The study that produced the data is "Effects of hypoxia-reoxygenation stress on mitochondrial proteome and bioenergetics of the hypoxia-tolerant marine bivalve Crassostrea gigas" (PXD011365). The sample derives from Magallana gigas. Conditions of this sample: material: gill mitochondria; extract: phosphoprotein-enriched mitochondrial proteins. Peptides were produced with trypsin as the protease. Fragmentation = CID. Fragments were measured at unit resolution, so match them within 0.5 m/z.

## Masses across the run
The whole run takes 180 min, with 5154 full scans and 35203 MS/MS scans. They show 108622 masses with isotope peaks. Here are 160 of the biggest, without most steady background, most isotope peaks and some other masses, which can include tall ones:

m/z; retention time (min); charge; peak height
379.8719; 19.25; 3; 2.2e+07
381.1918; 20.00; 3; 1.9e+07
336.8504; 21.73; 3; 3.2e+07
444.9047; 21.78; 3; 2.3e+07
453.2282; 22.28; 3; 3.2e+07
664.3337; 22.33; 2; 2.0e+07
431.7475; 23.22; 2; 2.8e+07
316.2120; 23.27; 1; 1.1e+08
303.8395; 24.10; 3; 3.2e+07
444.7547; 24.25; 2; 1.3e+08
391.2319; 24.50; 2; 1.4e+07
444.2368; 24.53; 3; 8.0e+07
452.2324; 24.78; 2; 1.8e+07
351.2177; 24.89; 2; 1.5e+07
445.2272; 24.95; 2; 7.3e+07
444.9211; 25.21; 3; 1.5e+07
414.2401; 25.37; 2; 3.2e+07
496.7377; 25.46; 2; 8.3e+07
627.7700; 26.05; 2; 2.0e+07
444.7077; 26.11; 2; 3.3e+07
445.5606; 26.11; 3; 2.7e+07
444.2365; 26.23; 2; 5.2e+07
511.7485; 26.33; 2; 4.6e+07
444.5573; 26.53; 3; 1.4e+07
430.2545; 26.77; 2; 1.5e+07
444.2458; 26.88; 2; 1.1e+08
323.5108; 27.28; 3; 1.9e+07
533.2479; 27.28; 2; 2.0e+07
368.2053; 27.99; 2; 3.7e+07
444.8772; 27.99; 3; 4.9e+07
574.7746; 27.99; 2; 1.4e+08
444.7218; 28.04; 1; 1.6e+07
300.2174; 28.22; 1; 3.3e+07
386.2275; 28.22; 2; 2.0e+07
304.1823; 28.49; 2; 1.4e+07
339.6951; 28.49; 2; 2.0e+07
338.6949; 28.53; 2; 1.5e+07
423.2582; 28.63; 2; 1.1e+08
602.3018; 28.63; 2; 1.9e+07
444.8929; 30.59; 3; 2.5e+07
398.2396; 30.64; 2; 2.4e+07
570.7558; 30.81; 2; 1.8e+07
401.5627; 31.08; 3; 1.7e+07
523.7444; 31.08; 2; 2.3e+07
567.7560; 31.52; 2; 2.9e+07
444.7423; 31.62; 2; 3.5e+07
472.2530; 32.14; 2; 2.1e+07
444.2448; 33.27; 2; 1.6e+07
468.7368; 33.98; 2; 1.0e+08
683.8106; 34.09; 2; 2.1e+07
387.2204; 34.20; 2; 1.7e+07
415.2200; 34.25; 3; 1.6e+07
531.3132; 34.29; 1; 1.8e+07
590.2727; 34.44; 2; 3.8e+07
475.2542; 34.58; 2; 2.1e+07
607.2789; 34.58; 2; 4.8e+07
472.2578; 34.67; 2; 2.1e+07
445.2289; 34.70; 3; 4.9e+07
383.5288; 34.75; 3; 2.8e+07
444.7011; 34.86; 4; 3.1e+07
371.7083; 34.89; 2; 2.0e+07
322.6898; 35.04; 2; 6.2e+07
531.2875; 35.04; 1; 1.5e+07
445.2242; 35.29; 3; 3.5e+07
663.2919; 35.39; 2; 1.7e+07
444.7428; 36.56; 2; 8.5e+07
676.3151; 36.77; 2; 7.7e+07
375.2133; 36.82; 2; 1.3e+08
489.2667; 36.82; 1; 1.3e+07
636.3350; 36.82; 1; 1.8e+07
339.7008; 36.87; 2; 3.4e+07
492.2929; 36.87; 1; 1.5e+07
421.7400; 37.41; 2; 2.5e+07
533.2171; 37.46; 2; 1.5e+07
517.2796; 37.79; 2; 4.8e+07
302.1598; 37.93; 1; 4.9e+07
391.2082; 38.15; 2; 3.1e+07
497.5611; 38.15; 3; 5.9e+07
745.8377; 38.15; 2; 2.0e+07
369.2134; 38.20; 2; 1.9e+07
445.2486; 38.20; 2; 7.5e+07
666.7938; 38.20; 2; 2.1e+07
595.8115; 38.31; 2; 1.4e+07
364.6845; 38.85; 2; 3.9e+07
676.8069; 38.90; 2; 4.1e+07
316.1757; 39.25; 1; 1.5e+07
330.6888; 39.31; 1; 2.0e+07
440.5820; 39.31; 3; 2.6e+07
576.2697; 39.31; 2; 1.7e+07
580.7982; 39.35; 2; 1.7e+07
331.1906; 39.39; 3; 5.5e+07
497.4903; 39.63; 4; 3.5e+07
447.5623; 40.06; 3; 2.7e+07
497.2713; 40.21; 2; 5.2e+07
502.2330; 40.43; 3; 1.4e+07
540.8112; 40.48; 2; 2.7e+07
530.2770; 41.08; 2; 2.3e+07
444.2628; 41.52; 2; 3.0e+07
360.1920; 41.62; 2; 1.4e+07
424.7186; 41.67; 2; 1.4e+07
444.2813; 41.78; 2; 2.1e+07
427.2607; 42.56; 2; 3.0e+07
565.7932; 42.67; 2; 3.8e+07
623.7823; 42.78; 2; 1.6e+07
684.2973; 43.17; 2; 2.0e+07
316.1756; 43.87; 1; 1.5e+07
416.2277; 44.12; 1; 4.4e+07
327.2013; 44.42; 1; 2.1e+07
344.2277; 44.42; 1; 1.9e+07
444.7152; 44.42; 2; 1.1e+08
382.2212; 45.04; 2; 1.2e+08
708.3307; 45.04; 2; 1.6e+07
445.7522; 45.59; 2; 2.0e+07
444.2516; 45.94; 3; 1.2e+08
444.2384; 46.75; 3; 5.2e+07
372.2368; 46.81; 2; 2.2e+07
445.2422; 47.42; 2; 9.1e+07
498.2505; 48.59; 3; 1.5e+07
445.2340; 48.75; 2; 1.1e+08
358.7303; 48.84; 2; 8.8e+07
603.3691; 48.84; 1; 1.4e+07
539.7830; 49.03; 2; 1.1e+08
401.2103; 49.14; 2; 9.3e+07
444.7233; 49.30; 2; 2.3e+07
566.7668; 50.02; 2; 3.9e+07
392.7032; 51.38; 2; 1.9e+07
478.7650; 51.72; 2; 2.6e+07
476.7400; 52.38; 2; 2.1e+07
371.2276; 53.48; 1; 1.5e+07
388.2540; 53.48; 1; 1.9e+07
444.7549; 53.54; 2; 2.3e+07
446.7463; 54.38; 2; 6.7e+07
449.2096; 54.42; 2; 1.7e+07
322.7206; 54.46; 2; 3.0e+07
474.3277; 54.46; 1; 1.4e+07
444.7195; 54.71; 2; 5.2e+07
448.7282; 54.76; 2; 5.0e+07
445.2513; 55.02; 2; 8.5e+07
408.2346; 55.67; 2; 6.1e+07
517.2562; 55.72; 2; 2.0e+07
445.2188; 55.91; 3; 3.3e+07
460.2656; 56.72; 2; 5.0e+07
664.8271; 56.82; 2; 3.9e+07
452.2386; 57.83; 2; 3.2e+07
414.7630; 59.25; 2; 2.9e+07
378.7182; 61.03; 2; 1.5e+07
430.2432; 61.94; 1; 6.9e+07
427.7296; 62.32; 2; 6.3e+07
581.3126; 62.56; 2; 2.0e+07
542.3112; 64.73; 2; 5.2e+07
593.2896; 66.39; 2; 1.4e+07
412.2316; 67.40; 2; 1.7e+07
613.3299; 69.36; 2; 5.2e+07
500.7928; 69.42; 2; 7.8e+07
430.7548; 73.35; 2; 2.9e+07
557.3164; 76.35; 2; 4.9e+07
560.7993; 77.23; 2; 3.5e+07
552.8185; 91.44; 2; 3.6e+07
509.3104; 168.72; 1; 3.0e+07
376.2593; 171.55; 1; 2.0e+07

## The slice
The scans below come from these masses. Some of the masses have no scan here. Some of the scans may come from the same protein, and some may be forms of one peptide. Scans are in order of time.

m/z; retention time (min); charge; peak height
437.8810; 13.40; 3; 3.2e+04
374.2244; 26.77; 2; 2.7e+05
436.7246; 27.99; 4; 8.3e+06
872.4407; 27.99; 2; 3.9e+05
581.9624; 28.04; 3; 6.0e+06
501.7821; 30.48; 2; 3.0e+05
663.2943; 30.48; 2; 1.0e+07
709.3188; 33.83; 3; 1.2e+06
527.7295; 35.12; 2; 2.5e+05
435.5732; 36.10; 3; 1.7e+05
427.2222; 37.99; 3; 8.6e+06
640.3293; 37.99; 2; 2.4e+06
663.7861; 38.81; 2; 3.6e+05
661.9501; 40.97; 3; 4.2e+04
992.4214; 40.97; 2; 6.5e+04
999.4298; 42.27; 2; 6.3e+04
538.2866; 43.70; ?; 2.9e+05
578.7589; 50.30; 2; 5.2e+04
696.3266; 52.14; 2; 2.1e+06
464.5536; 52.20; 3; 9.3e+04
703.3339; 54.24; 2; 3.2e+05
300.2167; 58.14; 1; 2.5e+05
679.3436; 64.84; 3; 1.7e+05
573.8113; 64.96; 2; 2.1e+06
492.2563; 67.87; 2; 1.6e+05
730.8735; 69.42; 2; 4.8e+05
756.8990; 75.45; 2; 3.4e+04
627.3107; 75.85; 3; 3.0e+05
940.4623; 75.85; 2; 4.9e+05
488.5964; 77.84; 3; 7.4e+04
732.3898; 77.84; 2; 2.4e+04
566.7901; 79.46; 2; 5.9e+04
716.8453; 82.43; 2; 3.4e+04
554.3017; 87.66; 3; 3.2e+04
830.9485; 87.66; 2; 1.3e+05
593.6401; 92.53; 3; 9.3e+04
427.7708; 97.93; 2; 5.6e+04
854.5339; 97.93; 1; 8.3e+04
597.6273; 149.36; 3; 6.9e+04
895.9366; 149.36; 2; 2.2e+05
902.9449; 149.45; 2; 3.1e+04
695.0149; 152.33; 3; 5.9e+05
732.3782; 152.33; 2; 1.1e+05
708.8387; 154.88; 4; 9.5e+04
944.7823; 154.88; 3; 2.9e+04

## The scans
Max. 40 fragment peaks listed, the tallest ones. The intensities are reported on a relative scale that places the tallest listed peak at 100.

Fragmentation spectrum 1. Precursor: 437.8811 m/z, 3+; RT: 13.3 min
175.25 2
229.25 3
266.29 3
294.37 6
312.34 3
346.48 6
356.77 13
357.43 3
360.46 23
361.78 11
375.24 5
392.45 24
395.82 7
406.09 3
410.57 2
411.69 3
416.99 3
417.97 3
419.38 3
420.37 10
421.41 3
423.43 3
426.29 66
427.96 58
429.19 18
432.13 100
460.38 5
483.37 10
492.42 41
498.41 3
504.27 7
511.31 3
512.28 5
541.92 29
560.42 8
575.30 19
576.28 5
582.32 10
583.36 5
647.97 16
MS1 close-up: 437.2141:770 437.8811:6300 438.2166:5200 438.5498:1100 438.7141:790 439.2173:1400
Assignments:
175.25 → y1
356.77 → y6^2+
360.46 → b7-H2O^2+
361.78 → y10^3+
375.24 → y3
392.45 → y7^2+
427.96 → y8^2+
432.13 → prec-H2O^3+
483.37 → y9-H2O^2+
492.42 → y9^2+
504.27 → y4
511.31 → b5-H2O
512.28 → b5-NH3
541.92 → y10^2+
560.42 → b11-H2O^2+
575.30 → y5
576.28 → y5 M+1
582.32 → b6-H2O
Peptide matches:
#1 QTVEAAHAEAER [very high, 99%]
Protein: Flotillin-2 (CGI_10024320, K1QGA2, Magallana gigas)

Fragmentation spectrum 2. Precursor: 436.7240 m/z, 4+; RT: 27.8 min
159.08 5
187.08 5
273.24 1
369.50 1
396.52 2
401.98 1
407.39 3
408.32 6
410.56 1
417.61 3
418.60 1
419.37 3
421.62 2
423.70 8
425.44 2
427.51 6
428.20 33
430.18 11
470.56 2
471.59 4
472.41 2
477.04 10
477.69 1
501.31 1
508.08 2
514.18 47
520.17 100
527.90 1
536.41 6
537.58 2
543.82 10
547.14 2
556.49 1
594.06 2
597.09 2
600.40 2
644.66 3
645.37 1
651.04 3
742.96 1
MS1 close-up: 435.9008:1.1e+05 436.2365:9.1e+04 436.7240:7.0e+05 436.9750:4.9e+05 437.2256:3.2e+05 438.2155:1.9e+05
Assignments:
159.08 → a2
187.08 → b2
407.39 → y7^2+
477.04 → y13^3+
514.18 → b10-H2O^2+ or y14-H2O^3+
520.17 → y14^3+
536.41 → y9^2+
543.82 → y15^3+
651.04 → y12^2+
Peptide matches:
#1 DAEKGGDEENTKPLLK [very high, 99%]
Protein: Neural cell adhesion molecule 1 (A0A8W8L5W6, Magallana gigas)

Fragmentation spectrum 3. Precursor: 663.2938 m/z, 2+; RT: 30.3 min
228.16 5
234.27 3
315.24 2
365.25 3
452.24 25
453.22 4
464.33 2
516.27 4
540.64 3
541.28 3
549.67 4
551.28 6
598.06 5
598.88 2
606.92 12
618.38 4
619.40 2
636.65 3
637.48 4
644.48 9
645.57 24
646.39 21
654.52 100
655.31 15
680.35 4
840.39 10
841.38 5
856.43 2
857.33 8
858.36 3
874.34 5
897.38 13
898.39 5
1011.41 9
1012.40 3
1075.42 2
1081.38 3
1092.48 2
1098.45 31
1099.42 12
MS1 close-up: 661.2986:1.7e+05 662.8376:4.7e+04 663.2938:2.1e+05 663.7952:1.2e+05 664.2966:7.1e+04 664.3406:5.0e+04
Assignments:
228.16 → b2
234.27 → y2
315.24 → b3
365.25 → y3
452.24 → y4
453.22 → y4 M+1
549.67 → y10^2+
551.28 → y5
606.92 → y11^2+
654.52 → prec-H2O^2+
680.35 → y6
840.39 → y7
841.38 → y7 M+1
856.43 → b8-H2O
857.33 → b8-NH3
858.36 → b8-NH3 M+1
874.34 → b8
897.38 → y8
898.39 → y8 M+1
1011.41 → y9
1012.40 → y9 M+1
1075.42 → b10-NH3
1081.38 → y10-NH3
1092.48 → b10
1098.45 → y10
1099.42 → y10 M+1
Peptide matches:
#1 INSNGC(+57.02)EVSMSK [very high, 99%]
Protein: Complement component 1 Q subcomponent-binding protein, mitochondrial (CGI_10004885, K1PX73, Magallana gigas)

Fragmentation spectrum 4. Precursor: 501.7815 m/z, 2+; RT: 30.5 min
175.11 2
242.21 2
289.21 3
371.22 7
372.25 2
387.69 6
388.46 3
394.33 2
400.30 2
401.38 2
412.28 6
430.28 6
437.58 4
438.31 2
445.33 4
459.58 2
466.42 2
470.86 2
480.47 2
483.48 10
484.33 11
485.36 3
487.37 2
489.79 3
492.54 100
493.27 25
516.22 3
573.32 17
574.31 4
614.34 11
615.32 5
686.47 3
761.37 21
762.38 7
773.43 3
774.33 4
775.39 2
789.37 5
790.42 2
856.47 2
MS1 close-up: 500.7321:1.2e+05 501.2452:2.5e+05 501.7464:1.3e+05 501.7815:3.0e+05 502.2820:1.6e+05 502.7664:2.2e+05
Assignments:
289.21 → a4
371.22 → y3-NH3
372.25 → y3-NH3 M+1
412.28 → b5-H2O
430.28 → b5
445.33 → y4
487.37 → b6
492.54 → prec-H2O^2+
573.32 → y6
574.31 → y6 M+1
615.32 → b8
686.47 → y7
773.43 → y8
Peptide matches:
#1 GATSIGAGIQK [very high, 99%]
Protein: Delta-like protein (A0A8W8LX43, Magallana gigas)

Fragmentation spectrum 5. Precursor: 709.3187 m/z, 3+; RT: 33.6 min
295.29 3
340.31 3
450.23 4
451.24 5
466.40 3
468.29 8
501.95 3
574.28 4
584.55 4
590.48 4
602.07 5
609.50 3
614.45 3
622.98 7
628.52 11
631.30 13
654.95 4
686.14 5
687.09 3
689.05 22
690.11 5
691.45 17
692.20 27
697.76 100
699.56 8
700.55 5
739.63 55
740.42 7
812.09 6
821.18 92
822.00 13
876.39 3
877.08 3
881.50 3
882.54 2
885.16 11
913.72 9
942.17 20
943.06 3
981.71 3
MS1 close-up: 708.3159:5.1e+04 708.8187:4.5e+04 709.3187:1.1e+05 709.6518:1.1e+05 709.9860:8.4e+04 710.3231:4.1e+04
Assignments:
466.40 → y9^2+
468.29 → b5-H2O
501.95 → y10^2+
574.28 → y5
628.52 → y18^3+ or y6-NH3
631.30 → b6-H2O
689.05 → y13^2+
739.63 → y14^2+
821.18 → y15^2+
885.16 → y16^2+
913.72 → y17^2+
942.17 → y18^2+
Peptide matches:
#1 ENGGQYTC(+57.02)E(+14.02)AATQGAPSDKK [very low, 35%]
#2 none of these [moderate, 65%]
Protein: Neural cell adhesion molecule 1 (A0A8W8L5W6, Magallana gigas), if the peptide is right

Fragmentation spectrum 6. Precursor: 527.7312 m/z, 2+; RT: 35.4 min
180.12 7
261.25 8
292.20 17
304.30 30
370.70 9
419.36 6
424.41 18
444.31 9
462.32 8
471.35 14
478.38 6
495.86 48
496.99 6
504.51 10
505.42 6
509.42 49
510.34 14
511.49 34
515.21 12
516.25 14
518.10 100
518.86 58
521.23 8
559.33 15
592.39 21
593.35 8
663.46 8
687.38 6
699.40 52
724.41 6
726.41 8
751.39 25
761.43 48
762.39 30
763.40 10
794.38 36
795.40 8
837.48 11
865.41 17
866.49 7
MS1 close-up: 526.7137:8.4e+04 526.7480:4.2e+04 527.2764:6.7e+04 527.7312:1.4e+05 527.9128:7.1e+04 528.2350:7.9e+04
Assignments:
261.25 → b2
304.30 → y2
419.36 → y3
462.32 → y7-H2O^2+
471.35 → y7^2+
751.39 → b6
794.38 → y6
795.40 → y6 M+1
Peptide matches:
#1 LM(+15.99)DM(+15.99)LDER [high, 95%]
Protein: Complement component 1 Q subcomponent-binding protein, mitochondrial (CGI_10004885, K1PX73, Magallana gigas)

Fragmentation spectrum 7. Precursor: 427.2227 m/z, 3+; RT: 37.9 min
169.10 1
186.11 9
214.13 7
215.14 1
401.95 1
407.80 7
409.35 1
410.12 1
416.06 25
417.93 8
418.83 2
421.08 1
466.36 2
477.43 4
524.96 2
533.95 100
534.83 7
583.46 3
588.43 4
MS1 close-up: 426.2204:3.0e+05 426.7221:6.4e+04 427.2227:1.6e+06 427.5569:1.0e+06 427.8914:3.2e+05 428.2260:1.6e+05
Assignments:
186.11 → a2
214.13 → b2
407.80 → b7^2+
466.36 → y4
533.95 → y9^2+
583.46 → y10^2+
Peptide matches:
#1 NVIKDDEGVYK [very high, 99%]
Protein: Neural cell adhesion molecule 1 (A0A8W8L5W6, Magallana gigas)

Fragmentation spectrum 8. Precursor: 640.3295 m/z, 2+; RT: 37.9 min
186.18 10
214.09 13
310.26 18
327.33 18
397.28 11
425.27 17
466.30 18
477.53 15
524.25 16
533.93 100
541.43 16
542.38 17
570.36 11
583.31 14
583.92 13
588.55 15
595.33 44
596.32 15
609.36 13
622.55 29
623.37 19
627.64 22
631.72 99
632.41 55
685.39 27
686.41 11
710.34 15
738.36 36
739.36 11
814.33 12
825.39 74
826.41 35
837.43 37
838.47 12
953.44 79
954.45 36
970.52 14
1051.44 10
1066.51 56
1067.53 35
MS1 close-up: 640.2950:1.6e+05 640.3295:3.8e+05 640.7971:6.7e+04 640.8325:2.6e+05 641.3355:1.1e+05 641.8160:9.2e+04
Same neutral mass as scan 7, in a different charge state and at about the same time. Shared peaks include scan 7's b2, y4, y9^2+ and y10^2+.
Assignments:
186.18 → a2
214.09 → b2
310.26 → y2 or b3-NH3
327.33 → b3
466.30 → y4
533.93 → y9^2+
542.38 → a5
570.36 → b5
583.31 → y10^2+
595.33 → y5
596.32 → y5 M+1
631.72 → prec-H2O^2+
685.39 → b6
686.41 → b6 M+1
710.34 → y6
814.33 → b7
825.39 → y7
826.41 → y7 M+1
953.44 → y8
954.45 → y8 M+1
970.52 → b9
1066.51 → y9
1067.53 → y9 M+1
Peptide matches:
#1 NVIKDDEGVYK [very high, 99%]
Protein: Neural cell adhesion molecule 1 (A0A8W8L5W6, Magallana gigas)

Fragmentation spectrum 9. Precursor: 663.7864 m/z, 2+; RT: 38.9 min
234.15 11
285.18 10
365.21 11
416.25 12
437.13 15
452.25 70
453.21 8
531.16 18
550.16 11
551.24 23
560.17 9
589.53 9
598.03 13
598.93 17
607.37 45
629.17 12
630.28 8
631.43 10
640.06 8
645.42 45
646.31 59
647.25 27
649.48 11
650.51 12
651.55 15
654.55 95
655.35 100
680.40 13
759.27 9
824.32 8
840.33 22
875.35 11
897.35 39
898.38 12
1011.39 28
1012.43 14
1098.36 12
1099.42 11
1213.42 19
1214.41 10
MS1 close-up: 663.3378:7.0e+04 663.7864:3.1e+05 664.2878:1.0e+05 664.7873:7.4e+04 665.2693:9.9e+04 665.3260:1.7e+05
Compared with scan 3, this peptide measures about 0.99 Da heavier. Recurring here: scan 3's y3, y4, y5, y6, y7, y8, y10^2+ and y11^2+.
Assignments:
234.15 → y2
365.21 → y3
452.25 → y4
453.21 → y4 M+1
550.16 → y10^2+
551.24 → y5
607.37 → y11^2+
629.17 → b6-H2O
647.25 → b6
654.55 → prec-H2O^2+
680.40 → y6
759.27 → b7-NH3
840.33 → y7
875.35 → b8
897.35 → y8
898.38 → y8 M+1
1012.43 → y9
1099.42 → y10
1213.42 → y11
1214.41 → y11 M+1
Peptide matches:
#1 INSN(+0.98)GC(+57.02)EVSMSK [high, 85%]
#2 IN(+0.98)SNGC(+57.02)EVSMSK [very low, 10%]
Same sequence; the site is what is uncertain.
Protein: Complement component 1 Q subcomponent-binding protein, mitochondrial (CGI_10004885, K1PX73, Magallana gigas)

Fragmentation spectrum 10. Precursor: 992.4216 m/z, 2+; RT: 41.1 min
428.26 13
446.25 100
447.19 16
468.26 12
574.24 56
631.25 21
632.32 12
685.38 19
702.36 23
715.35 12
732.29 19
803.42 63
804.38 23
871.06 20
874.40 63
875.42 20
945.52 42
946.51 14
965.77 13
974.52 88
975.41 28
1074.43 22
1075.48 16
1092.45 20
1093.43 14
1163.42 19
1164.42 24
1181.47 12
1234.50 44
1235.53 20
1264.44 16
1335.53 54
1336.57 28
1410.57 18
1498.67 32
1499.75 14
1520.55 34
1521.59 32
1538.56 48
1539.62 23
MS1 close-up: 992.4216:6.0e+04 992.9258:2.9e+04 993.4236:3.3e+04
Assignments:
428.26 → y4-H2O
446.25 → y4
447.19 → y4 M+1
468.26 → b5-H2O
574.24 → y6
631.25 → b6-H2O
685.38 → y7-NH3
702.36 → y7
732.29 → b7-H2O
803.42 → y8
804.38 → y8 M+1
871.06 → y17^2+
874.40 → y9
875.42 → y9 M+1
945.52 → y10
946.51 → y10 M+1
1074.43 → y11
1075.48 → y11 M+1
1092.45 → b10-H2O
1093.43 → b10-H2O M+1
1163.42 → b11-H2O
1164.42 → b11-NH3
1181.47 → b11
1234.50 → y12
1235.53 → y12 M+1
1264.44 → b12-H2O
1335.53 → y13
1336.57 → y13 M+1
1410.57 → b13
1498.67 → y14
1499.75 → y14 M+1
1520.55 → b15-H2O
1521.59 → b15-H2O M+1
1538.56 → b15
1539.62 → b15 M+1
Peptide matches:
#1 ENGGQYTC(+57.02)EAATQGAPSDK [very high, 99%]
Protein: Neural cell adhesion molecule 1 (A0A8W8L5W6, Magallana gigas)

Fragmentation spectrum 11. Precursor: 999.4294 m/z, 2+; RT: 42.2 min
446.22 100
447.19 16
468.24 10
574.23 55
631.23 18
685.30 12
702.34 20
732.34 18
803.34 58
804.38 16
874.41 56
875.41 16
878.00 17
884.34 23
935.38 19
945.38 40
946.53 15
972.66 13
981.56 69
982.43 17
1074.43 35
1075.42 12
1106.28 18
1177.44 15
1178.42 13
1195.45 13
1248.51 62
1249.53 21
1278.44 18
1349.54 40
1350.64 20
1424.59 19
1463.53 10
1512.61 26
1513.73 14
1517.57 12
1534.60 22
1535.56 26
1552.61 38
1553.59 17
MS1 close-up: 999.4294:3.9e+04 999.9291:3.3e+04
Relative to scan 10, the neutral mass is about 14.02 Da heavier. The peaks in common include scan 10's y4, y6, y7, y8, y9, y10 and y11. Moved by the same mass: that scan's b11 to 1195.45, b13 to 1424.59, b15 to 1552.61, y12 to 1248.51, y13 to 1349.54.
Assignments:
446.22 → y4
447.19 → y4 M+1
468.24 → b5-H2O
574.23 → y6
631.23 → b6-H2O
685.30 → y7-NH3
702.34 → y7
732.34 → b7-H2O
803.34 → y8
804.38 → y8 M+1
874.41 → y9
875.41 → y9 M+1
878.00 → y17^2+
935.38 → y18^2+
945.38 → y10
946.53 → y10 M+1
1074.43 → y11
1075.42 → y11 M+1
1106.28 → b10-H2O
1177.44 → b11-H2O
1195.45 → b11
1248.51 → y12
1249.53 → y12 M+1
1278.44 → b12-H2O
1349.54 → y13
1350.64 → y13 M+1
1424.59 → b13
1463.53 → b14-H2O
1512.61 → y14
1513.73 → y14 M+1
1534.60 → b15-H2O
1535.56 → b15-NH3
1552.61 → b15
1553.59 → b15 M+1
Peptide matches:
#1 ENGGQYTC(+71.04)EAATQGAPSDK [high, 90%]
Protein: Neural cell adhesion molecule 1 (A0A8W8L5W6, Magallana gigas)

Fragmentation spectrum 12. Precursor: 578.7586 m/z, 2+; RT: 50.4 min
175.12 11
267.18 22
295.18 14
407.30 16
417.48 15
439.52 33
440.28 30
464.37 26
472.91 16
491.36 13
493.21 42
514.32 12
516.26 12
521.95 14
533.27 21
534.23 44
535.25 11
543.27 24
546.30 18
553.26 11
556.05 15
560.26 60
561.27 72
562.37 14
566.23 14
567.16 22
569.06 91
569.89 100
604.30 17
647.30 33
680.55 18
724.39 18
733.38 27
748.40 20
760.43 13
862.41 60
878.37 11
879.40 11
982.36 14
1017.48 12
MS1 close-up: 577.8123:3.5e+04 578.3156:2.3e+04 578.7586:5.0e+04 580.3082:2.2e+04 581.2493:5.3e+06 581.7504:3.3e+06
Assignments:
175.12 → y1
267.18 → a2 or y4^2+
295.18 → b2
516.26 → y4-NH3
533.27 → y4
553.26 → b4
569.89 → prec-H2O^2+
604.30 → y5
733.38 → y6
862.41 → y7
982.36 → b8
Peptide matches:
#1 MYEEAQMVR [very high, 99%]
Protein: Rap guanine nucleotide exchange factor 2 (A0A8W8MXJ8, Magallana gigas)

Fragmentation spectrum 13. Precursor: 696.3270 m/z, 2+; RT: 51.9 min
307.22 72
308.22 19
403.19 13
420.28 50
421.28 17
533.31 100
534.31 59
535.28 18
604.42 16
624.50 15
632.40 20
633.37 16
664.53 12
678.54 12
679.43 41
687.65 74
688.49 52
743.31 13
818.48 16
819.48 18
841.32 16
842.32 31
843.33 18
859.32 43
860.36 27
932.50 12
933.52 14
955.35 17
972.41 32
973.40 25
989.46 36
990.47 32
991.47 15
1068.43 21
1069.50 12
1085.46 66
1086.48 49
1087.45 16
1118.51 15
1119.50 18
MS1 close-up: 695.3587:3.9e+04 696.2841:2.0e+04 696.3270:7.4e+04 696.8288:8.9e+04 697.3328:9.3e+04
Assignments:
307.22 → y2
403.19 → b4 or y3-NH3
420.28 → y3
421.28 → y3 M+1
533.31 → y4
624.50 → y11^2+
632.40 → y5
687.65 → prec-H2O^2+
743.31 → b8-NH3
818.48 → y7
841.32 → b9-H2O
842.32 → b9-NH3
843.33 → b9-NH3 M+1
859.32 → b9
860.36 → b9 M+1
932.50 → y8
955.35 → b10-NH3
972.41 → b10
973.40 → b10 M+1
989.46 → y9
1068.43 → b11-NH3
1069.50 → b11-NH3 M+1
1085.46 → b11
1086.48 → b11 M+1
1118.51 → y10
Peptide matches:
#1 SGEEGNDAVLIC(+57.02)K [very high, 99%]
Protein: Neural cell adhesion molecule 1 (A0A8W8L5W6, Magallana gigas)

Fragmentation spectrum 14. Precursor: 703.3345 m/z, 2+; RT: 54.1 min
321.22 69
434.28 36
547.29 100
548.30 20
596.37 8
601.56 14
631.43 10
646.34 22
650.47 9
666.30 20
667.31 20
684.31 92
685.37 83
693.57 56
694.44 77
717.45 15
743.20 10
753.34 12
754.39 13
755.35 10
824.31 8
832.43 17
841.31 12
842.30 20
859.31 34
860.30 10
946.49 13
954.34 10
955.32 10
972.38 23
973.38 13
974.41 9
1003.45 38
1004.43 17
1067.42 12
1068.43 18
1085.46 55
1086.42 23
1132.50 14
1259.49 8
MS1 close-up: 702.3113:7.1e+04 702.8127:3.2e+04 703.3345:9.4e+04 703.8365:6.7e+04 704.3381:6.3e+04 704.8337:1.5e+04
Compared with scan 13, the neutral mass is about 14.02 Da heavier. Recurring here: that scan's b9, b10 and b11. Moved by the same mass: scan 13's y2 to 321.22, y3 to 434.28, y4 to 547.29, y5 to 646.34, y7 to 832.43.
Assignments:
321.22 → y2
434.28 → y3
547.29 → y4
548.30 → y4 M+1
631.43 → y11^2+
646.34 → y5
694.44 → prec-H2O^2+
717.45 → y6
743.20 → b8-NH3
832.43 → y7
841.31 → b9-H2O
842.30 → b9-NH3
859.31 → b9
860.30 → b9 M+1
946.49 → y8
954.34 → b10-H2O
955.32 → b10-NH3
972.38 → b10
973.38 → b10 M+1
1003.45 → y9
1004.43 → y9 M+1
1067.42 → b11-H2O
1068.43 → b11-NH3
1085.46 → b11
1086.42 → b11 M+1
1132.50 → y10
1259.49 → b12
Peptide matches:
#1 SGEEGNDAVLIC(+71.04)K [high, 90%]
Protein: Neural cell adhesion molecule 1 (A0A8W8L5W6, Magallana gigas)

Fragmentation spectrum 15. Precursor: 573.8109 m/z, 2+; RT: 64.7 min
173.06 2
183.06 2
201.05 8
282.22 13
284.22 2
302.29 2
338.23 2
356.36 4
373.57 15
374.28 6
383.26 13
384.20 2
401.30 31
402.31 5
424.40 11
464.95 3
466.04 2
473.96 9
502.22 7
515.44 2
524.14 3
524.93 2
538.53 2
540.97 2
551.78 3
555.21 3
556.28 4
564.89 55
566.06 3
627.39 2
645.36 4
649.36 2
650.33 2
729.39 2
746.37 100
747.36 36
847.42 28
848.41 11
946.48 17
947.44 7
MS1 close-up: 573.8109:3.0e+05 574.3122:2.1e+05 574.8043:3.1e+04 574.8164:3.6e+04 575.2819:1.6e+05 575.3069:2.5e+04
Assignments:
173.06 → a2
183.06 → b2-H2O
201.05 → b2
282.22 → b3-H2O
373.57 → y6^2+
383.26 → b4-H2O
384.20 → b4-H2O M+1
401.30 → b4
402.31 → b4 M+1
424.40 → y7^2+
473.96 → y8^2+
502.22 → y4
515.44 → y9-H2O^2+
564.89 → prec-H2O^2+
627.39 → b6-H2O
645.36 → b6
746.37 → y6
747.36 → y6 M+1
847.42 → y7
848.41 → y7 M+1
946.48 → y8
947.44 → y8 M+1
Peptide matches:
#1 VTVTPFPTER [very high, 99%]
Protein: a variant or close relative of Neural cell adhesion molecule 1 (A0A8W8L5W6, Magallana gigas)

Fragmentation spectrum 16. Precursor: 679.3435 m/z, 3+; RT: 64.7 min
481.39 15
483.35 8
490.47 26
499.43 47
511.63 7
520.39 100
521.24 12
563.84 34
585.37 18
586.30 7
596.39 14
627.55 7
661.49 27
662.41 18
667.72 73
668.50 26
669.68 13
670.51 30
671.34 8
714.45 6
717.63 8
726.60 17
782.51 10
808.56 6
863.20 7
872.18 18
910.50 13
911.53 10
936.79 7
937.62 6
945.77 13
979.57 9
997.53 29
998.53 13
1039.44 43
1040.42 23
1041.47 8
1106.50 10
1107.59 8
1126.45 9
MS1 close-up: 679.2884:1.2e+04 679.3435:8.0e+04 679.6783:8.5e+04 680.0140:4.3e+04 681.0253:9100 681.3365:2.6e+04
Assignments:
483.35 → b4
490.47 → b9-H2O^2+
499.43 → b9^2+
520.39 → y8^2+
563.84 → y9^2+
585.37 → y4
586.30 → y4 M+1
596.39 → b5
667.72 → b6
714.45 → y5
726.60 → b13^2+
782.51 → b7
872.18 → b15^2+
910.50 → b8
911.53 → b8 M+1
945.77 → b16^2+
979.57 → b9-H2O
997.53 → b9
998.53 → b9 M+1
1039.44 → y8
1040.42 → y8 M+1
1126.45 → y9
Peptide matches:
#1 RVQVLADQSPNNEYQFK [very high, 99%]
Protein: Neural cell adhesion molecule 1 (A0A8W8L5W6, Magallana gigas)

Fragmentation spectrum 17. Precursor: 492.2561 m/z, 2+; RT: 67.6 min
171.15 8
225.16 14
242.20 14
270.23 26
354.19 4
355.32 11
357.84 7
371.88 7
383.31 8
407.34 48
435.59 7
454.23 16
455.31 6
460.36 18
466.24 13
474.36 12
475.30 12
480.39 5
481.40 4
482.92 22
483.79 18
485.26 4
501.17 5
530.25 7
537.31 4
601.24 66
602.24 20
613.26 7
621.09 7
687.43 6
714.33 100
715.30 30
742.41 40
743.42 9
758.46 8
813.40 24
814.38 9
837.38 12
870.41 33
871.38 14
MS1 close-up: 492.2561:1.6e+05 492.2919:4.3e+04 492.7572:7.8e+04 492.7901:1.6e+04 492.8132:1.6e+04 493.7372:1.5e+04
Assignments:
171.15 → b2
242.20 → a3
270.23 → b3
355.32 → a4
357.84 → y5^2+
383.31 → b4
407.34 → y6^2+
454.23 → y3
455.31 → y3 M+1
530.25 → b5
601.24 → y4
602.24 → y4 M+1
714.33 → y5
715.30 → y5 M+1
813.40 → y6
814.38 → y6 M+1
837.38 → b7
870.41 → y7
871.38 → y7 M+1
Peptide matches:
#1 LGVIM(+15.99)C(+57.02)FK [very high, 99%]
Protein: Neural cell adhesion molecule 1 (A0A8W8L5W6, Magallana gigas)

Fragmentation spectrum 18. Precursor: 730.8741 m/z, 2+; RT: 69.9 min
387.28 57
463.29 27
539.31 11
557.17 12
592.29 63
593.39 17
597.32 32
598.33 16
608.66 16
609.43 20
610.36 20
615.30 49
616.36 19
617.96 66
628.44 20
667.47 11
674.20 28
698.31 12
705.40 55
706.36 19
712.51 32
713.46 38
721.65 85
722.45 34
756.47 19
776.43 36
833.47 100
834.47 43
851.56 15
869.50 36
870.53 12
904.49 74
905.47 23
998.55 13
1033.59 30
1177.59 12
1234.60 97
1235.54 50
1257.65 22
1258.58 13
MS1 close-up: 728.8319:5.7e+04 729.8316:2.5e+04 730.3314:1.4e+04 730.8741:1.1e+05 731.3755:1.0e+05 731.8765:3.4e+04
Assignments:
463.29 → y4
539.31 → b6-H2O
592.29 → y5
593.39 → y5 M+1
610.36 → b7-H2O
617.96 → y13^2+
628.44 → b7
667.47 → b8-H2O
705.40 → y6
706.36 → y6 M+1
721.65 → prec-H2O^2+
756.47 → b9
776.43 → y7
833.47 → y8
834.47 → y8 M+1
851.56 → b10-H2O
869.50 → b10
870.53 → b10 M+1
904.49 → y9
905.47 → y9 M+1
998.55 → b11
1033.59 → y10
1177.59 → y12
1234.60 → y13
1235.54 → y13 M+1
1257.65 → b13
1258.58 → b13 M+1
Peptide matches:
#1 LIGGSEAGAIEC(+57.02)VGK [very high, 99%]
Protein: Flotillin-2 (CGI_10024320, K1QGA2, Magallana gigas)

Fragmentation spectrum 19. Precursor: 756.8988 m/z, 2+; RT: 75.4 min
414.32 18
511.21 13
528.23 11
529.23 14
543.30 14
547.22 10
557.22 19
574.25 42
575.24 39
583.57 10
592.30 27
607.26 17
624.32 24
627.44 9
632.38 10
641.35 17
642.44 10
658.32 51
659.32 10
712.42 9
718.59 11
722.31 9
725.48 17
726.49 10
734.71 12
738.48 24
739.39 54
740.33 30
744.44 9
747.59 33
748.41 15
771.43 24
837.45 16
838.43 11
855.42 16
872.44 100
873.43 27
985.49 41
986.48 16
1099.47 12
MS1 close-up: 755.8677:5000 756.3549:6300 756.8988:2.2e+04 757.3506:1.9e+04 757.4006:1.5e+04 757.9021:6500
Assignments:
414.32 → y4
511.21 → b5-NH3
528.23 → b5
543.30 → y5
624.32 → b6-NH3
641.35 → b6
658.32 → y6
659.32 → y6 M+1
747.59 → prec-H2O^2+
771.43 → y7
837.45 → b8-H2O
855.42 → b8
872.44 → y8
873.43 → y8 M+1
985.49 → y9
986.48 → y9 M+1
1099.47 → b10
Peptide matches:
#1 GIDNQITIDEPVAK [very high, 99%]
Protein: protein-tyrosine-phosphatase (A0A8W8J6W9, Magallana gigas)

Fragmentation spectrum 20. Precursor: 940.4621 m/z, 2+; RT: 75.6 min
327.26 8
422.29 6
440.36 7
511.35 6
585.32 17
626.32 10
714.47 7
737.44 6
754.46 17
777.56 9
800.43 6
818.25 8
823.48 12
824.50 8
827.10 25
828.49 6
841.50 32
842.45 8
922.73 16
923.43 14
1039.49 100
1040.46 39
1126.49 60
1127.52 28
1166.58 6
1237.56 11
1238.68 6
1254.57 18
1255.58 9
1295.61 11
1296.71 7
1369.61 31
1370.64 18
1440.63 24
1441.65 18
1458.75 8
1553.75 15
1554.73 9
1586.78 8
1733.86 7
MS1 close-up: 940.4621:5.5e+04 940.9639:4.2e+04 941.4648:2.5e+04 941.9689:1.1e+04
Compared with scan 16, the neutral mass is about 156.10 Da lighter. Recurring here: scan 16's y4, y5, y8 and y9. Shifted by that mass: that scan's b4 to 327.26 (b3 here), b5 to 440.36 (b4 here), b6 to 511.35 (b5 here), b7 to 626.32 (b6 here), b8 to 754.46 (b7 here).
Assignments:
327.26 → b3
440.36 → b4
511.35 → b5
585.32 → y4
626.32 → b6
714.47 → y5
737.44 → b7-NH3
754.46 → b7
777.56 → y13^2+
823.48 → b8-H2O
827.10 → y14^2+
828.49 → y6
841.50 → b8
842.45 → b8 M+1
1039.49 → y8
1040.46 → y8 M+1
1126.49 → y9
1127.52 → y9 M+1
1166.58 → b11
1237.56 → y10-NH3
1238.68 → y10-NH3 M+1
1254.57 → y10
1255.58 → y10 M+1
1295.61 → b12
1296.71 → b12 M+1
1369.61 → y11
1370.64 → y11 M+1
1440.63 → y12
1458.75 → b13
1553.75 → y13
1554.73 → y13 M+1
1586.78 → b14
1733.86 → b15
Peptide matches:
#1 VQVLADQSPNNEYQFK [very high, 99%]
Protein: Neural cell adhesion molecule 1 (A0A8W8L5W6, Magallana gigas)

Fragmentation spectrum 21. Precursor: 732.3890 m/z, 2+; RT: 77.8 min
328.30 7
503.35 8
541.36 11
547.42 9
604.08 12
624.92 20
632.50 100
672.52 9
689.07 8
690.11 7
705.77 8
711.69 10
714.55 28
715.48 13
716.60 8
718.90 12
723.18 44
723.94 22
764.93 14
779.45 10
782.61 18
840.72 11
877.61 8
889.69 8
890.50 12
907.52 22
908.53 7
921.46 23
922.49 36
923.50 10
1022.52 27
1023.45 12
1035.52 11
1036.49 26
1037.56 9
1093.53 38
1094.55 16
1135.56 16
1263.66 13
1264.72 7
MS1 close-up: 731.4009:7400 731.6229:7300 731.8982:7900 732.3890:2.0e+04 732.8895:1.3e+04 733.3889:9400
Assignments:
503.35 → y4
624.92 → y10^2+
723.18 → prec-H2O^2+
779.45 → y6
890.50 → y7-NH3
907.52 → y7
908.53 → y7 M+1
1036.49 → y8
1037.56 → y8 M+1
1135.56 → y9
Peptide matches:
#1 QSLVEQYIENLK [high, 90%]
Protein: PLAT domain-containing protein (A0A8W8KYI9, Magallana gigas)

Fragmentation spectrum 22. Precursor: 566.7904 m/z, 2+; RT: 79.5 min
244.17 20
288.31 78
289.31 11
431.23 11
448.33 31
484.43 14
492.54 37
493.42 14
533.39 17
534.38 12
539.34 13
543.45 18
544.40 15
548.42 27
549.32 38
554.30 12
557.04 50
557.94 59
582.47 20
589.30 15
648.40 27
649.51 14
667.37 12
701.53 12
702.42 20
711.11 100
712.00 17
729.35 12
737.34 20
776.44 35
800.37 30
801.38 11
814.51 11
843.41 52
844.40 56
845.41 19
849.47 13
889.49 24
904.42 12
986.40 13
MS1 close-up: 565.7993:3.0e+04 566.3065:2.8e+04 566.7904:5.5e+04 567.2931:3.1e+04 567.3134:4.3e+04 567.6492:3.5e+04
Assignments:
244.17 → b2
431.23 → y3-NH3
448.33 → y3
554.30 → b5-H2O
557.94 → prec-H2O^2+
648.40 → y5
649.51 → y5 M+1
667.37 → b6-H2O
776.44 → y6
889.49 → y7
Peptide matches:
#1 DQIQSISWR [very high, 98%]
Protein: Coronin (A0A8W8L221, Magallana gigas)

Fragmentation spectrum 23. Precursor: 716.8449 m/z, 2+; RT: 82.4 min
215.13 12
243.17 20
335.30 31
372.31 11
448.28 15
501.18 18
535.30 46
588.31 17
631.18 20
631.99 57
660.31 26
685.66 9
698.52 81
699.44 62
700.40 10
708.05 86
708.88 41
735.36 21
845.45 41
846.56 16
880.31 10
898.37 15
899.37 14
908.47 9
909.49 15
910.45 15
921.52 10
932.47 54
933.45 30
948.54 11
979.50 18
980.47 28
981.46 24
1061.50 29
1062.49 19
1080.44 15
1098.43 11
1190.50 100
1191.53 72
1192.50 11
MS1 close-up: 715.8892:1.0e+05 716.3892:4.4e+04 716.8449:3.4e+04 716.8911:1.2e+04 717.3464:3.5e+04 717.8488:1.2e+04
Assignments:
215.13 → a2
243.17 → b2
335.30 → y3
372.31 → b3
448.28 → y4
501.18 → b4
535.30 → y5
588.31 → b5
660.31 → y11^2+
698.52 → y6
708.05 → prec-H2O^2+
735.36 → b6
845.45 → y7
846.56 → y7 M+1
880.31 → b7-H2O
898.37 → b7
932.47 → y8
933.45 → y8 M+1
1061.50 → y9
1062.49 → y9 M+1
1080.44 → b9-H2O
1098.43 → b9
1190.50 → y10
1191.53 → y10 M+1
Peptide matches:
#1 IEEESFYSISTK [very high, 99%]
Protein: Neural cell adhesion molecule 1 (A0A8W8L5W6, Magallana gigas)

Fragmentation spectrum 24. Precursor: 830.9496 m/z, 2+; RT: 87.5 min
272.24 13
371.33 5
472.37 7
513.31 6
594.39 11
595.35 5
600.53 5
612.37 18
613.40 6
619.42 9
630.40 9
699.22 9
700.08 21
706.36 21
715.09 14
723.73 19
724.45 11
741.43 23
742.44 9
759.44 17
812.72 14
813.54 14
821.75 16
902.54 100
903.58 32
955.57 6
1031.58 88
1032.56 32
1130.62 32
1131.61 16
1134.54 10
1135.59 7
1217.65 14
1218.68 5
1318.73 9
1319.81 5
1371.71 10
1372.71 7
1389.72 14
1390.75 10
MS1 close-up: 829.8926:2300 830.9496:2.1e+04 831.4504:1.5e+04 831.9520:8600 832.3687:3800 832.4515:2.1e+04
Assignments:
272.24 → y2
371.33 → y3
472.37 → y4
513.31 → b5-H2O
600.53 → y11-H2O^2+
612.37 → b6-H2O
619.42 → y5
630.40 → b6
706.36 → y6
715.09 → y13-H2O^2+
741.43 → b7-H2O
742.44 → b7-H2O M+1
759.44 → b7
821.75 → prec-H2O^2+
902.54 → y8
903.58 → y8 M+1
955.57 → b9
1031.58 → y9
1032.56 → y9 M+1
1130.62 → y10
1131.61 → y10 M+1
1217.65 → y11
1218.68 → y11 M+1
1318.73 → y12
1319.81 → y12 M+1
1371.71 → b13-H2O
1389.72 → b13
1390.75 → b13 M+1
Peptide matches:
#1 LTQTSVEPVSFTVPR [very high, 99%]
Protein: Coronin (A0A8W8L221, Magallana gigas)

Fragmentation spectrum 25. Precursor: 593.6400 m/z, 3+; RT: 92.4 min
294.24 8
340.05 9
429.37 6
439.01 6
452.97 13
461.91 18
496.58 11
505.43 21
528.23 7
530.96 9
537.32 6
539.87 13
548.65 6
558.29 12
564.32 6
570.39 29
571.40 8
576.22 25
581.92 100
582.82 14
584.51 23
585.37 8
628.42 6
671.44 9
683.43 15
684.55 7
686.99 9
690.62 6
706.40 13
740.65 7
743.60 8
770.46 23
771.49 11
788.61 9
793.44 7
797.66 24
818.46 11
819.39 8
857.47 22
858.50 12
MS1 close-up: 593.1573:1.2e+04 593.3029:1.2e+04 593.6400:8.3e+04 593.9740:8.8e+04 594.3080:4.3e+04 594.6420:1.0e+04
Assignments:
294.24 → y2
429.37 → y7^2+
452.97 → b9-H2O^2+
461.91 → b9^2+
505.43 → b10^2+
537.32 → y9^2+
539.87 → b11-H2O^2+
548.65 → b11^2+
570.39 → y4
571.40 → y4 M+1
576.22 → b6-NH3
683.43 → y5
684.55 → y5 M+1
686.99 → b13^2+
706.40 → b7
740.65 → y13^2+
743.60 → b14^2+
770.46 → y6
771.49 → y6 M+1
788.61 → y14-H2O^2+
793.44 → b8
797.66 → y14^2+
857.47 → y7
858.50 → y7 M+1
Peptide matches:
#1 ANNVHGLSESSLYIFK [very high, 99%]
Protein: Neural cell adhesion molecule 1 (A0A8W8L5W6, Magallana gigas)

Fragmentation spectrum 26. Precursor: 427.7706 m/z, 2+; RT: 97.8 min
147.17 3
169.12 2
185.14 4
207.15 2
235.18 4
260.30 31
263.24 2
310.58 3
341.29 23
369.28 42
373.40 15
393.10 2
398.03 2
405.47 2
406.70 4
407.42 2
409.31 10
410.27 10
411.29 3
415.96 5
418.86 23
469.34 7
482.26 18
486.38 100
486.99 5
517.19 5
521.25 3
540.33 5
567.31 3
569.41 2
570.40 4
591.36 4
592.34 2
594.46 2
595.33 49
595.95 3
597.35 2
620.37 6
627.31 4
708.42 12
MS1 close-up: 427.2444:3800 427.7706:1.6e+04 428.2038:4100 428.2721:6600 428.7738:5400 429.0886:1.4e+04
Assignments:
147.17 → y1
260.30 → y2
369.28 → b4
373.40 → y3
418.86 → prec-H2O^2+
469.34 → y4-NH3
482.26 → b5
486.38 → y4
567.31 → a6
595.33 → b6
708.42 → b7
Peptide matches:
#1 (-17.03)-QSGILIIK [very high, 99%]
Protein: Neural cell adhesion molecule 1 (A0A8W8L5W6, Magallana gigas)

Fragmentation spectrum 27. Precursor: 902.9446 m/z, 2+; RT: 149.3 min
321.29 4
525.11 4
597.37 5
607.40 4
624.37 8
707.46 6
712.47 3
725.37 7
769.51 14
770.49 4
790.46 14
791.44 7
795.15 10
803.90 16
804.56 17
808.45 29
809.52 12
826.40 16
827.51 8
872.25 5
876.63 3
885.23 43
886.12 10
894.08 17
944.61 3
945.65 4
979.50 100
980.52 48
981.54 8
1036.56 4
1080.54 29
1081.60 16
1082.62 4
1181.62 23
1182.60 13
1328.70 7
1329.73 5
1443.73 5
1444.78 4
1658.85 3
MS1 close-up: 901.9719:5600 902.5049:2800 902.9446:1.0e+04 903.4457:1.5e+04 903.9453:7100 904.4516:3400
Assignments:
321.29 → y2
597.37 → y4
607.40 → b5-NH3
624.37 → b5
707.46 → b6-H2O
712.47 → y5
725.37 → b6
769.51 → y6
770.49 → y6 M+1
795.15 → y13-H2O^2+
803.90 → y13^2+
808.45 → b7-H2O
809.52 → b7-H2O M+1
826.40 → b7
827.51 → b7 M+1
894.08 → prec-H2O^2+
979.50 → y8
980.52 → y8 M+1
1036.56 → b9
1080.54 → y9
1081.60 → y9 M+1
1181.62 → y10
1182.60 → y10 M+1
1328.70 → y11
1329.73 → y11 M+1
1443.73 → y12
1444.78 → y12 M+1
1658.85 → b14
Peptide matches:
#1 VVYDFTTPLGDYLC(+71.04)K [high, 90%]
Protein: Neural cell adhesion molecule 1 (A0A8W8L5W6, Magallana gigas)

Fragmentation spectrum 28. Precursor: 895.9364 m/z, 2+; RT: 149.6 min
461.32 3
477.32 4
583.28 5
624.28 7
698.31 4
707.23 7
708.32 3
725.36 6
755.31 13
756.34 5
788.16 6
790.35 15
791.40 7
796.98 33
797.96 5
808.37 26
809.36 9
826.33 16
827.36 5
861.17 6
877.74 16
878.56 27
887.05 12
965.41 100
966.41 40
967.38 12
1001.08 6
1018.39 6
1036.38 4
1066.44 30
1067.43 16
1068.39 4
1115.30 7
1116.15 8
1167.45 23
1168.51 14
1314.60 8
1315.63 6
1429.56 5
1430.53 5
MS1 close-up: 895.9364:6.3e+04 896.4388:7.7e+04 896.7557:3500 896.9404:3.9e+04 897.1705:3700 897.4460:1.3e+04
Against scan 27, the neutral mass is about 14.02 Da lighter. The peaks in common include that scan's b5, b6, b7 and b9. Shifted by that mass: scan 27's y4 to 583.28, y5 to 698.31, y6 to 755.31, y8 to 965.41, y9 to 1066.44.
Assignments:
477.32 → b4
583.28 → y4
624.28 → b5
698.31 → y5
707.23 → b6-H2O
725.36 → b6
755.31 → y6
756.34 → y6 M+1
796.98 → y13^2+
808.37 → b7-H2O
809.36 → b7-H2O M+1
826.33 → b7
827.36 → b7 M+1
887.05 → prec-H2O^2+
965.41 → y8
966.41 → y8 M+1
1018.39 → b9-H2O
1036.38 → b9
1066.44 → y9
1067.43 → y9 M+1
1167.45 → y10
1168.51 → y10 M+1
1314.60 → y11
1315.63 → y11 M+1
1429.56 → y12
Peptide matches:
#1 VVYDFTTPLGDYLC(+57.02)K [very high, 99%]
Protein: Neural cell adhesion molecule 1 (A0A8W8L5W6, Magallana gigas)

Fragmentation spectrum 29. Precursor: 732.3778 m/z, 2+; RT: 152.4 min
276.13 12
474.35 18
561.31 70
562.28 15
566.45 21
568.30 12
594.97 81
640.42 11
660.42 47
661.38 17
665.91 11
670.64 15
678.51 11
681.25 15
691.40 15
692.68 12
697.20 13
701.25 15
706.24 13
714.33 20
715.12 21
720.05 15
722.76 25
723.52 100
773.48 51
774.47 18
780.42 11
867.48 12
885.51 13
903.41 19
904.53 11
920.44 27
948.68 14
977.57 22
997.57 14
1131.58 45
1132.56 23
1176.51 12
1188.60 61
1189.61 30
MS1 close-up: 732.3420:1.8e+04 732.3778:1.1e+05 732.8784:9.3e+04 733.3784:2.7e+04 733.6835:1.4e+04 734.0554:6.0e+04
Assignments:
276.13 → b2
474.35 → y3
561.31 → y4
562.28 → y4 M+1
566.45 → y10^2+
594.97 → y11^2+
660.42 → y5
661.38 → y5 M+1
691.40 → b7
723.52 → prec-H2O^2+
773.48 → y6
774.47 → y6 M+1
885.51 → b9-H2O
903.41 → b9
904.53 → b9 M+1
920.44 → y7
977.57 → y8
1131.58 → y10
1132.56 → y10 M+1
1176.51 → b11
1188.60 → y11
1189.61 → y11 M+1
Peptide matches:
#1 C(+71.04)TGPGGFIVSWIR [moderate, 70%]
#2 none of these [very low, 30%]
Protein: Neural cell adhesion molecule 1 (A0A8W8L5W6, Magallana gigas), if the peptide is right

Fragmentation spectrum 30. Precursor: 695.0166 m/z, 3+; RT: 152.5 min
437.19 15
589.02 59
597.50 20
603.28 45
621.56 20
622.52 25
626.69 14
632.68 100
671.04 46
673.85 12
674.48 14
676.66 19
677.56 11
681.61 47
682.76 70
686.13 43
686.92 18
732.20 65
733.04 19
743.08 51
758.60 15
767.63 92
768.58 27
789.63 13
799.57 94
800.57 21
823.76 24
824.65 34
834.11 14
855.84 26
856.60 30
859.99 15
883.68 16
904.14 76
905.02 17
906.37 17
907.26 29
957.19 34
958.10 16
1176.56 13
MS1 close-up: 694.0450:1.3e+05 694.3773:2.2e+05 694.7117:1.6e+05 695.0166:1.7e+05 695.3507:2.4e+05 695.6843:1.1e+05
Assignments:
437.19 → b3
589.02 → y9^2+
603.28 → y15^3+ or b5-H2O
681.61 → y11^2+
732.20 → y12^2+
758.60 → y13-H2O^2+
767.63 → y13^2+
823.76 → y14^2+
904.14 → y15^2+
907.26 → b8
1176.56 → y9
Peptide matches:
#1 FEC(+57.02)LATGKPPPEYLWFK [high, 90%]
Protein: Neural cell adhesion molecule 1 (A0A8W8L5W6, Magallana gigas)

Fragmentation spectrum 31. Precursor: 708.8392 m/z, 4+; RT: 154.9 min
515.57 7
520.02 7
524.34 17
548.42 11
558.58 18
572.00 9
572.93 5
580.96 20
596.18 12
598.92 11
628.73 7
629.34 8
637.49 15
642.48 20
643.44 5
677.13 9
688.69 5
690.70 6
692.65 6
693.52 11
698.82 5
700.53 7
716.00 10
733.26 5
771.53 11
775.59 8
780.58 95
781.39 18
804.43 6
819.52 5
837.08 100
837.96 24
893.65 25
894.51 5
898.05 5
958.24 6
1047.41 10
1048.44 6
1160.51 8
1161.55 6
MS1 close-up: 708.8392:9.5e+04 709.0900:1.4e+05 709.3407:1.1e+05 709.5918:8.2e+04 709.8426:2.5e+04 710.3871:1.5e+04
Assignments:
524.34 → b9^2+
548.42 → y9^2+
558.58 → y14^3+
580.96 → b10^2+
596.18 → y15^3+
598.92 → y10^2+
637.49 → b11^2+
642.48 → y11^2+
677.13 → y17^3+
716.00 → y12^2+
733.26 → b6
771.53 → y13-H2O^2+
775.59 → b13^2+
780.58 → y13^2+
804.43 → b7
837.08 → y14^2+
893.65 → y15^2+
898.05 → b16^2+
958.24 → y16^2+
1047.41 → b9
1048.44 → b9 M+1
1160.51 → b10
1161.55 → b10 M+1
Peptide matches:
#1 KIDNDFANELIEFSTGYEHGEYIK [high, 90%]
Protein: Complement component 1 Q subcomponent-binding protein, mitochondrial (CGI_10004885, K1PX73, Magallana gigas)

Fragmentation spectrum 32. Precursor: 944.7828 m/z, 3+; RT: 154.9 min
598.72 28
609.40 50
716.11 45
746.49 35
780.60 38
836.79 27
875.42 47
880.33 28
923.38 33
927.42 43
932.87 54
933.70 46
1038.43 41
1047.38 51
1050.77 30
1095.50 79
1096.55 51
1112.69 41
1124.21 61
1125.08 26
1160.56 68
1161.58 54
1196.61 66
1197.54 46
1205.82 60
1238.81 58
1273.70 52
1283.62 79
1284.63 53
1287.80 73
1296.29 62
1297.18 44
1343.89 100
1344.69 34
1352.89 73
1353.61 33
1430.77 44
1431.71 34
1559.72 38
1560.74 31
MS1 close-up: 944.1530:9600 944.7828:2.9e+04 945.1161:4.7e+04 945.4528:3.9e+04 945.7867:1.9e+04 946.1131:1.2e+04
The same neutral mass as scan 31, at another charge and at about the same time. The peaks in common include scan 31's b9, b10, y10^2+, y12^2+, y13^2+ and y14^2+.
Assignments:
598.72 → y10^2+
609.40 → y5
716.11 → y12^2+
746.49 → y6
780.60 → y13^2+
836.79 → y14^2+
875.42 → y7
1038.43 → y8
1047.38 → b9
1050.77 → y18^2+
1095.50 → y9
1096.55 → y9 M+1
1112.69 → b19^2+
1124.21 → y19^2+
1160.56 → b10
1161.58 → b10 M+1
1196.61 → y10
1197.54 → y10 M+1
1205.82 → b21^2+
1238.81 → y21^2+
1273.70 → b11
1283.62 → y11
1284.63 → y11 M+1
1296.29 → y22^2+
1343.89 → b23^2+
1352.89 → y23^2+
1430.77 → y12
1431.71 → y12 M+1
1559.72 → y13
1560.74 → y13 M+1
Peptide matches:
#1 KIDNDFANELIEFSTGYEHGEYIK [very high, 99%]
Protein: Complement component 1 Q subcomponent-binding protein, mitochondrial (CGI_10004885, K1PX73, Magallana gigas)

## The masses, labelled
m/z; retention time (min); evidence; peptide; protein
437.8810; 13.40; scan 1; QTVEAAHAEAER; Flotillin-2 (K1QGA2)
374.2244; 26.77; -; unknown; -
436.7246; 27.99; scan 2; DAEKGGDEENTKPLLK; Neural cell adhesion molecule 1 (A0A8W8L5W6)
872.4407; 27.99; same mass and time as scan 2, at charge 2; DAEKGGDEENTKPLLK; Neural cell adhesion molecule 1 (A0A8W8L5W6)
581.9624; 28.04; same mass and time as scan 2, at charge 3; DAEKGGDEENTKPLLK; Neural cell adhesion molecule 1 (A0A8W8L5W6)
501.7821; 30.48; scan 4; GATSIGAGIQK; Delta-like protein (A0A8W8LX43)
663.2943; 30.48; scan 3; INSNGC(+57.02)EVSMSK; Complement component 1 Q subcomponent-binding protein, mitochondrial (K1PX73)
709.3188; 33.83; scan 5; ENGGQYTC(+57.02)E(+14.02)AATQGAPSDKK (only a guess); Neural cell adhesion molecule 1 (A0A8W8L5W6), if the peptide is right
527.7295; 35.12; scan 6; LM(+15.99)DM(+15.99)LDER; Complement component 1 Q subcomponent-binding protein, mitochondrial (K1PX73)
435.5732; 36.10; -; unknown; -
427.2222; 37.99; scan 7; NVIKDDEGVYK; Neural cell adhesion molecule 1 (A0A8W8L5W6)
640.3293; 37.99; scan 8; NVIKDDEGVYK; Neural cell adhesion molecule 1 (A0A8W8L5W6)
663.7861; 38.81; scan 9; INSN(+0.98)GC(+57.02)EVSMSK (site uncertain); Complement component 1 Q subcomponent-binding protein, mitochondrial (K1PX73)
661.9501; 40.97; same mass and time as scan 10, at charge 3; ENGGQYTC(+57.02)EAATQGAPSDK; Neural cell adhesion molecule 1 (A0A8W8L5W6)
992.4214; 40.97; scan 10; ENGGQYTC(+57.02)EAATQGAPSDK; Neural cell adhesion molecule 1 (A0A8W8L5W6)
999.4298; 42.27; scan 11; ENGGQYTC(+71.04)EAATQGAPSDK; Neural cell adhesion molecule 1 (A0A8W8L5W6)
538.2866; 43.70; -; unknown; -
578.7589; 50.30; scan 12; MYEEAQMVR; Rap guanine nucleotide exchange factor 2 (A0A8W8MXJ8)
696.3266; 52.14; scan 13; SGEEGNDAVLIC(+57.02)K; Neural cell adhesion molecule 1 (A0A8W8L5W6)
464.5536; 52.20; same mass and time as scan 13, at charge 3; SGEEGNDAVLIC(+57.02)K; Neural cell adhesion molecule 1 (A0A8W8L5W6)
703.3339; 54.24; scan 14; SGEEGNDAVLIC(+71.04)K; Neural cell adhesion molecule 1 (A0A8W8L5W6)
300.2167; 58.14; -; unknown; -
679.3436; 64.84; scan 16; RVQVLADQSPNNEYQFK; Neural cell adhesion molecule 1 (A0A8W8L5W6)
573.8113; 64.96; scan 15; VTVTPFPTER; a variant or close relative of Neural cell adhesion molecule 1 (A0A8W8L5W6)
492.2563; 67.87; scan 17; LGVIM(+15.99)C(+57.02)FK; Neural cell adhesion molecule 1 (A0A8W8L5W6)
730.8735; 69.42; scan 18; LIGGSEAGAIEC(+57.02)VGK; Flotillin-2 (K1QGA2)
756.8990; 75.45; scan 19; GIDNQITIDEPVAK; protein-tyrosine-phosphatase (A0A8W8J6W9)
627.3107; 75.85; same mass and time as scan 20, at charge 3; VQVLADQSPNNEYQFK; Neural cell adhesion molecule 1 (A0A8W8L5W6)
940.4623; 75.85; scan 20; VQVLADQSPNNEYQFK; Neural cell adhesion molecule 1 (A0A8W8L5W6)
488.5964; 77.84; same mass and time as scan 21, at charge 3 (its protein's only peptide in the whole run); QSLVEQYIENLK; PLAT domain-containing protein (A0A8W8KYI9) (rests on one peptide)
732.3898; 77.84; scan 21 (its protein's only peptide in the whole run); QSLVEQYIENLK; PLAT domain-containing protein (A0A8W8KYI9) (rests on one peptide)
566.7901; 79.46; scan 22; DQIQSISWR; Coronin (A0A8W8L221)
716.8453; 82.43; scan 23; IEEESFYSISTK; Neural cell adhesion molecule 1 (A0A8W8L5W6)
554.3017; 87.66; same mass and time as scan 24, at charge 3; LTQTSVEPVSFTVPR; Coronin (A0A8W8L221)
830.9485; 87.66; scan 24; LTQTSVEPVSFTVPR; Coronin (A0A8W8L221)
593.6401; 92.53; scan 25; ANNVHGLSESSLYIFK; Neural cell adhesion molecule 1 (A0A8W8L5W6)
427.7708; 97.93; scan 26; (-17.03)-QSGILIIK; Neural cell adhesion molecule 1 (A0A8W8L5W6)
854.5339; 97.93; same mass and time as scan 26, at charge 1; (-17.03)-QSGILIIK; Neural cell adhesion molecule 1 (A0A8W8L5W6)
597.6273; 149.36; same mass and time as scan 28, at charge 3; VVYDFTTPLGDYLC(+57.02)K; Neural cell adhesion molecule 1 (A0A8W8L5W6)
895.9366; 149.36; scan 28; VVYDFTTPLGDYLC(+57.02)K; Neural cell adhesion molecule 1 (A0A8W8L5W6)
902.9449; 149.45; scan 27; VVYDFTTPLGDYLC(+71.04)K; Neural cell adhesion molecule 1 (A0A8W8L5W6)
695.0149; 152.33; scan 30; FEC(+57.02)LATGKPPPEYLWFK; Neural cell adhesion molecule 1 (A0A8W8L5W6)
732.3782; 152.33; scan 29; C(+71.04)TGPGGFIVSWIR (uncertain); Neural cell adhesion molecule 1 (A0A8W8L5W6), if the peptide is right
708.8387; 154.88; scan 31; KIDNDFANELIEFSTGYEHGEYIK; Complement component 1 Q subcomponent-binding protein, mitochondrial (K1PX73)
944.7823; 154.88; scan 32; KIDNDFANELIEFSTGYEHGEYIK; Complement component 1 Q subcomponent-binding protein, mitochondrial (K1PX73)

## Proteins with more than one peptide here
- Scans 1 and 18: 2 peptides of Flotillin-2 (CGI_10024320, K1QGA2, Magallana gigas). These scans cover residues 335-346 and 349-363 of its 452 residues.
- Scans 2, 7, 8, 10, 11, 13, 14, 15, 16, 17, 20, 23, 25, 26, 27, 28 and 30: 13 peptides of Neural cell adhesion molecule 1 (A0A8W8L5W6, Magallana gigas) or of its close relatives. Scans 5 and 29 may belong here too.
- Scans 3, 6, 9, 31 and 32: 3 peptides of Complement component 1 Q subcomponent-binding protein, mitochondrial (CGI_10004885, K1PX73, Magallana gigas). These scans cover residues 133-144 and 251-282 of its 294 residues.
- Scans 22 and 24: 2 peptides of Coronin (A0A8W8L221, Magallana gigas). These scans cover residues 192-200 and 852-866 of its 975 residues.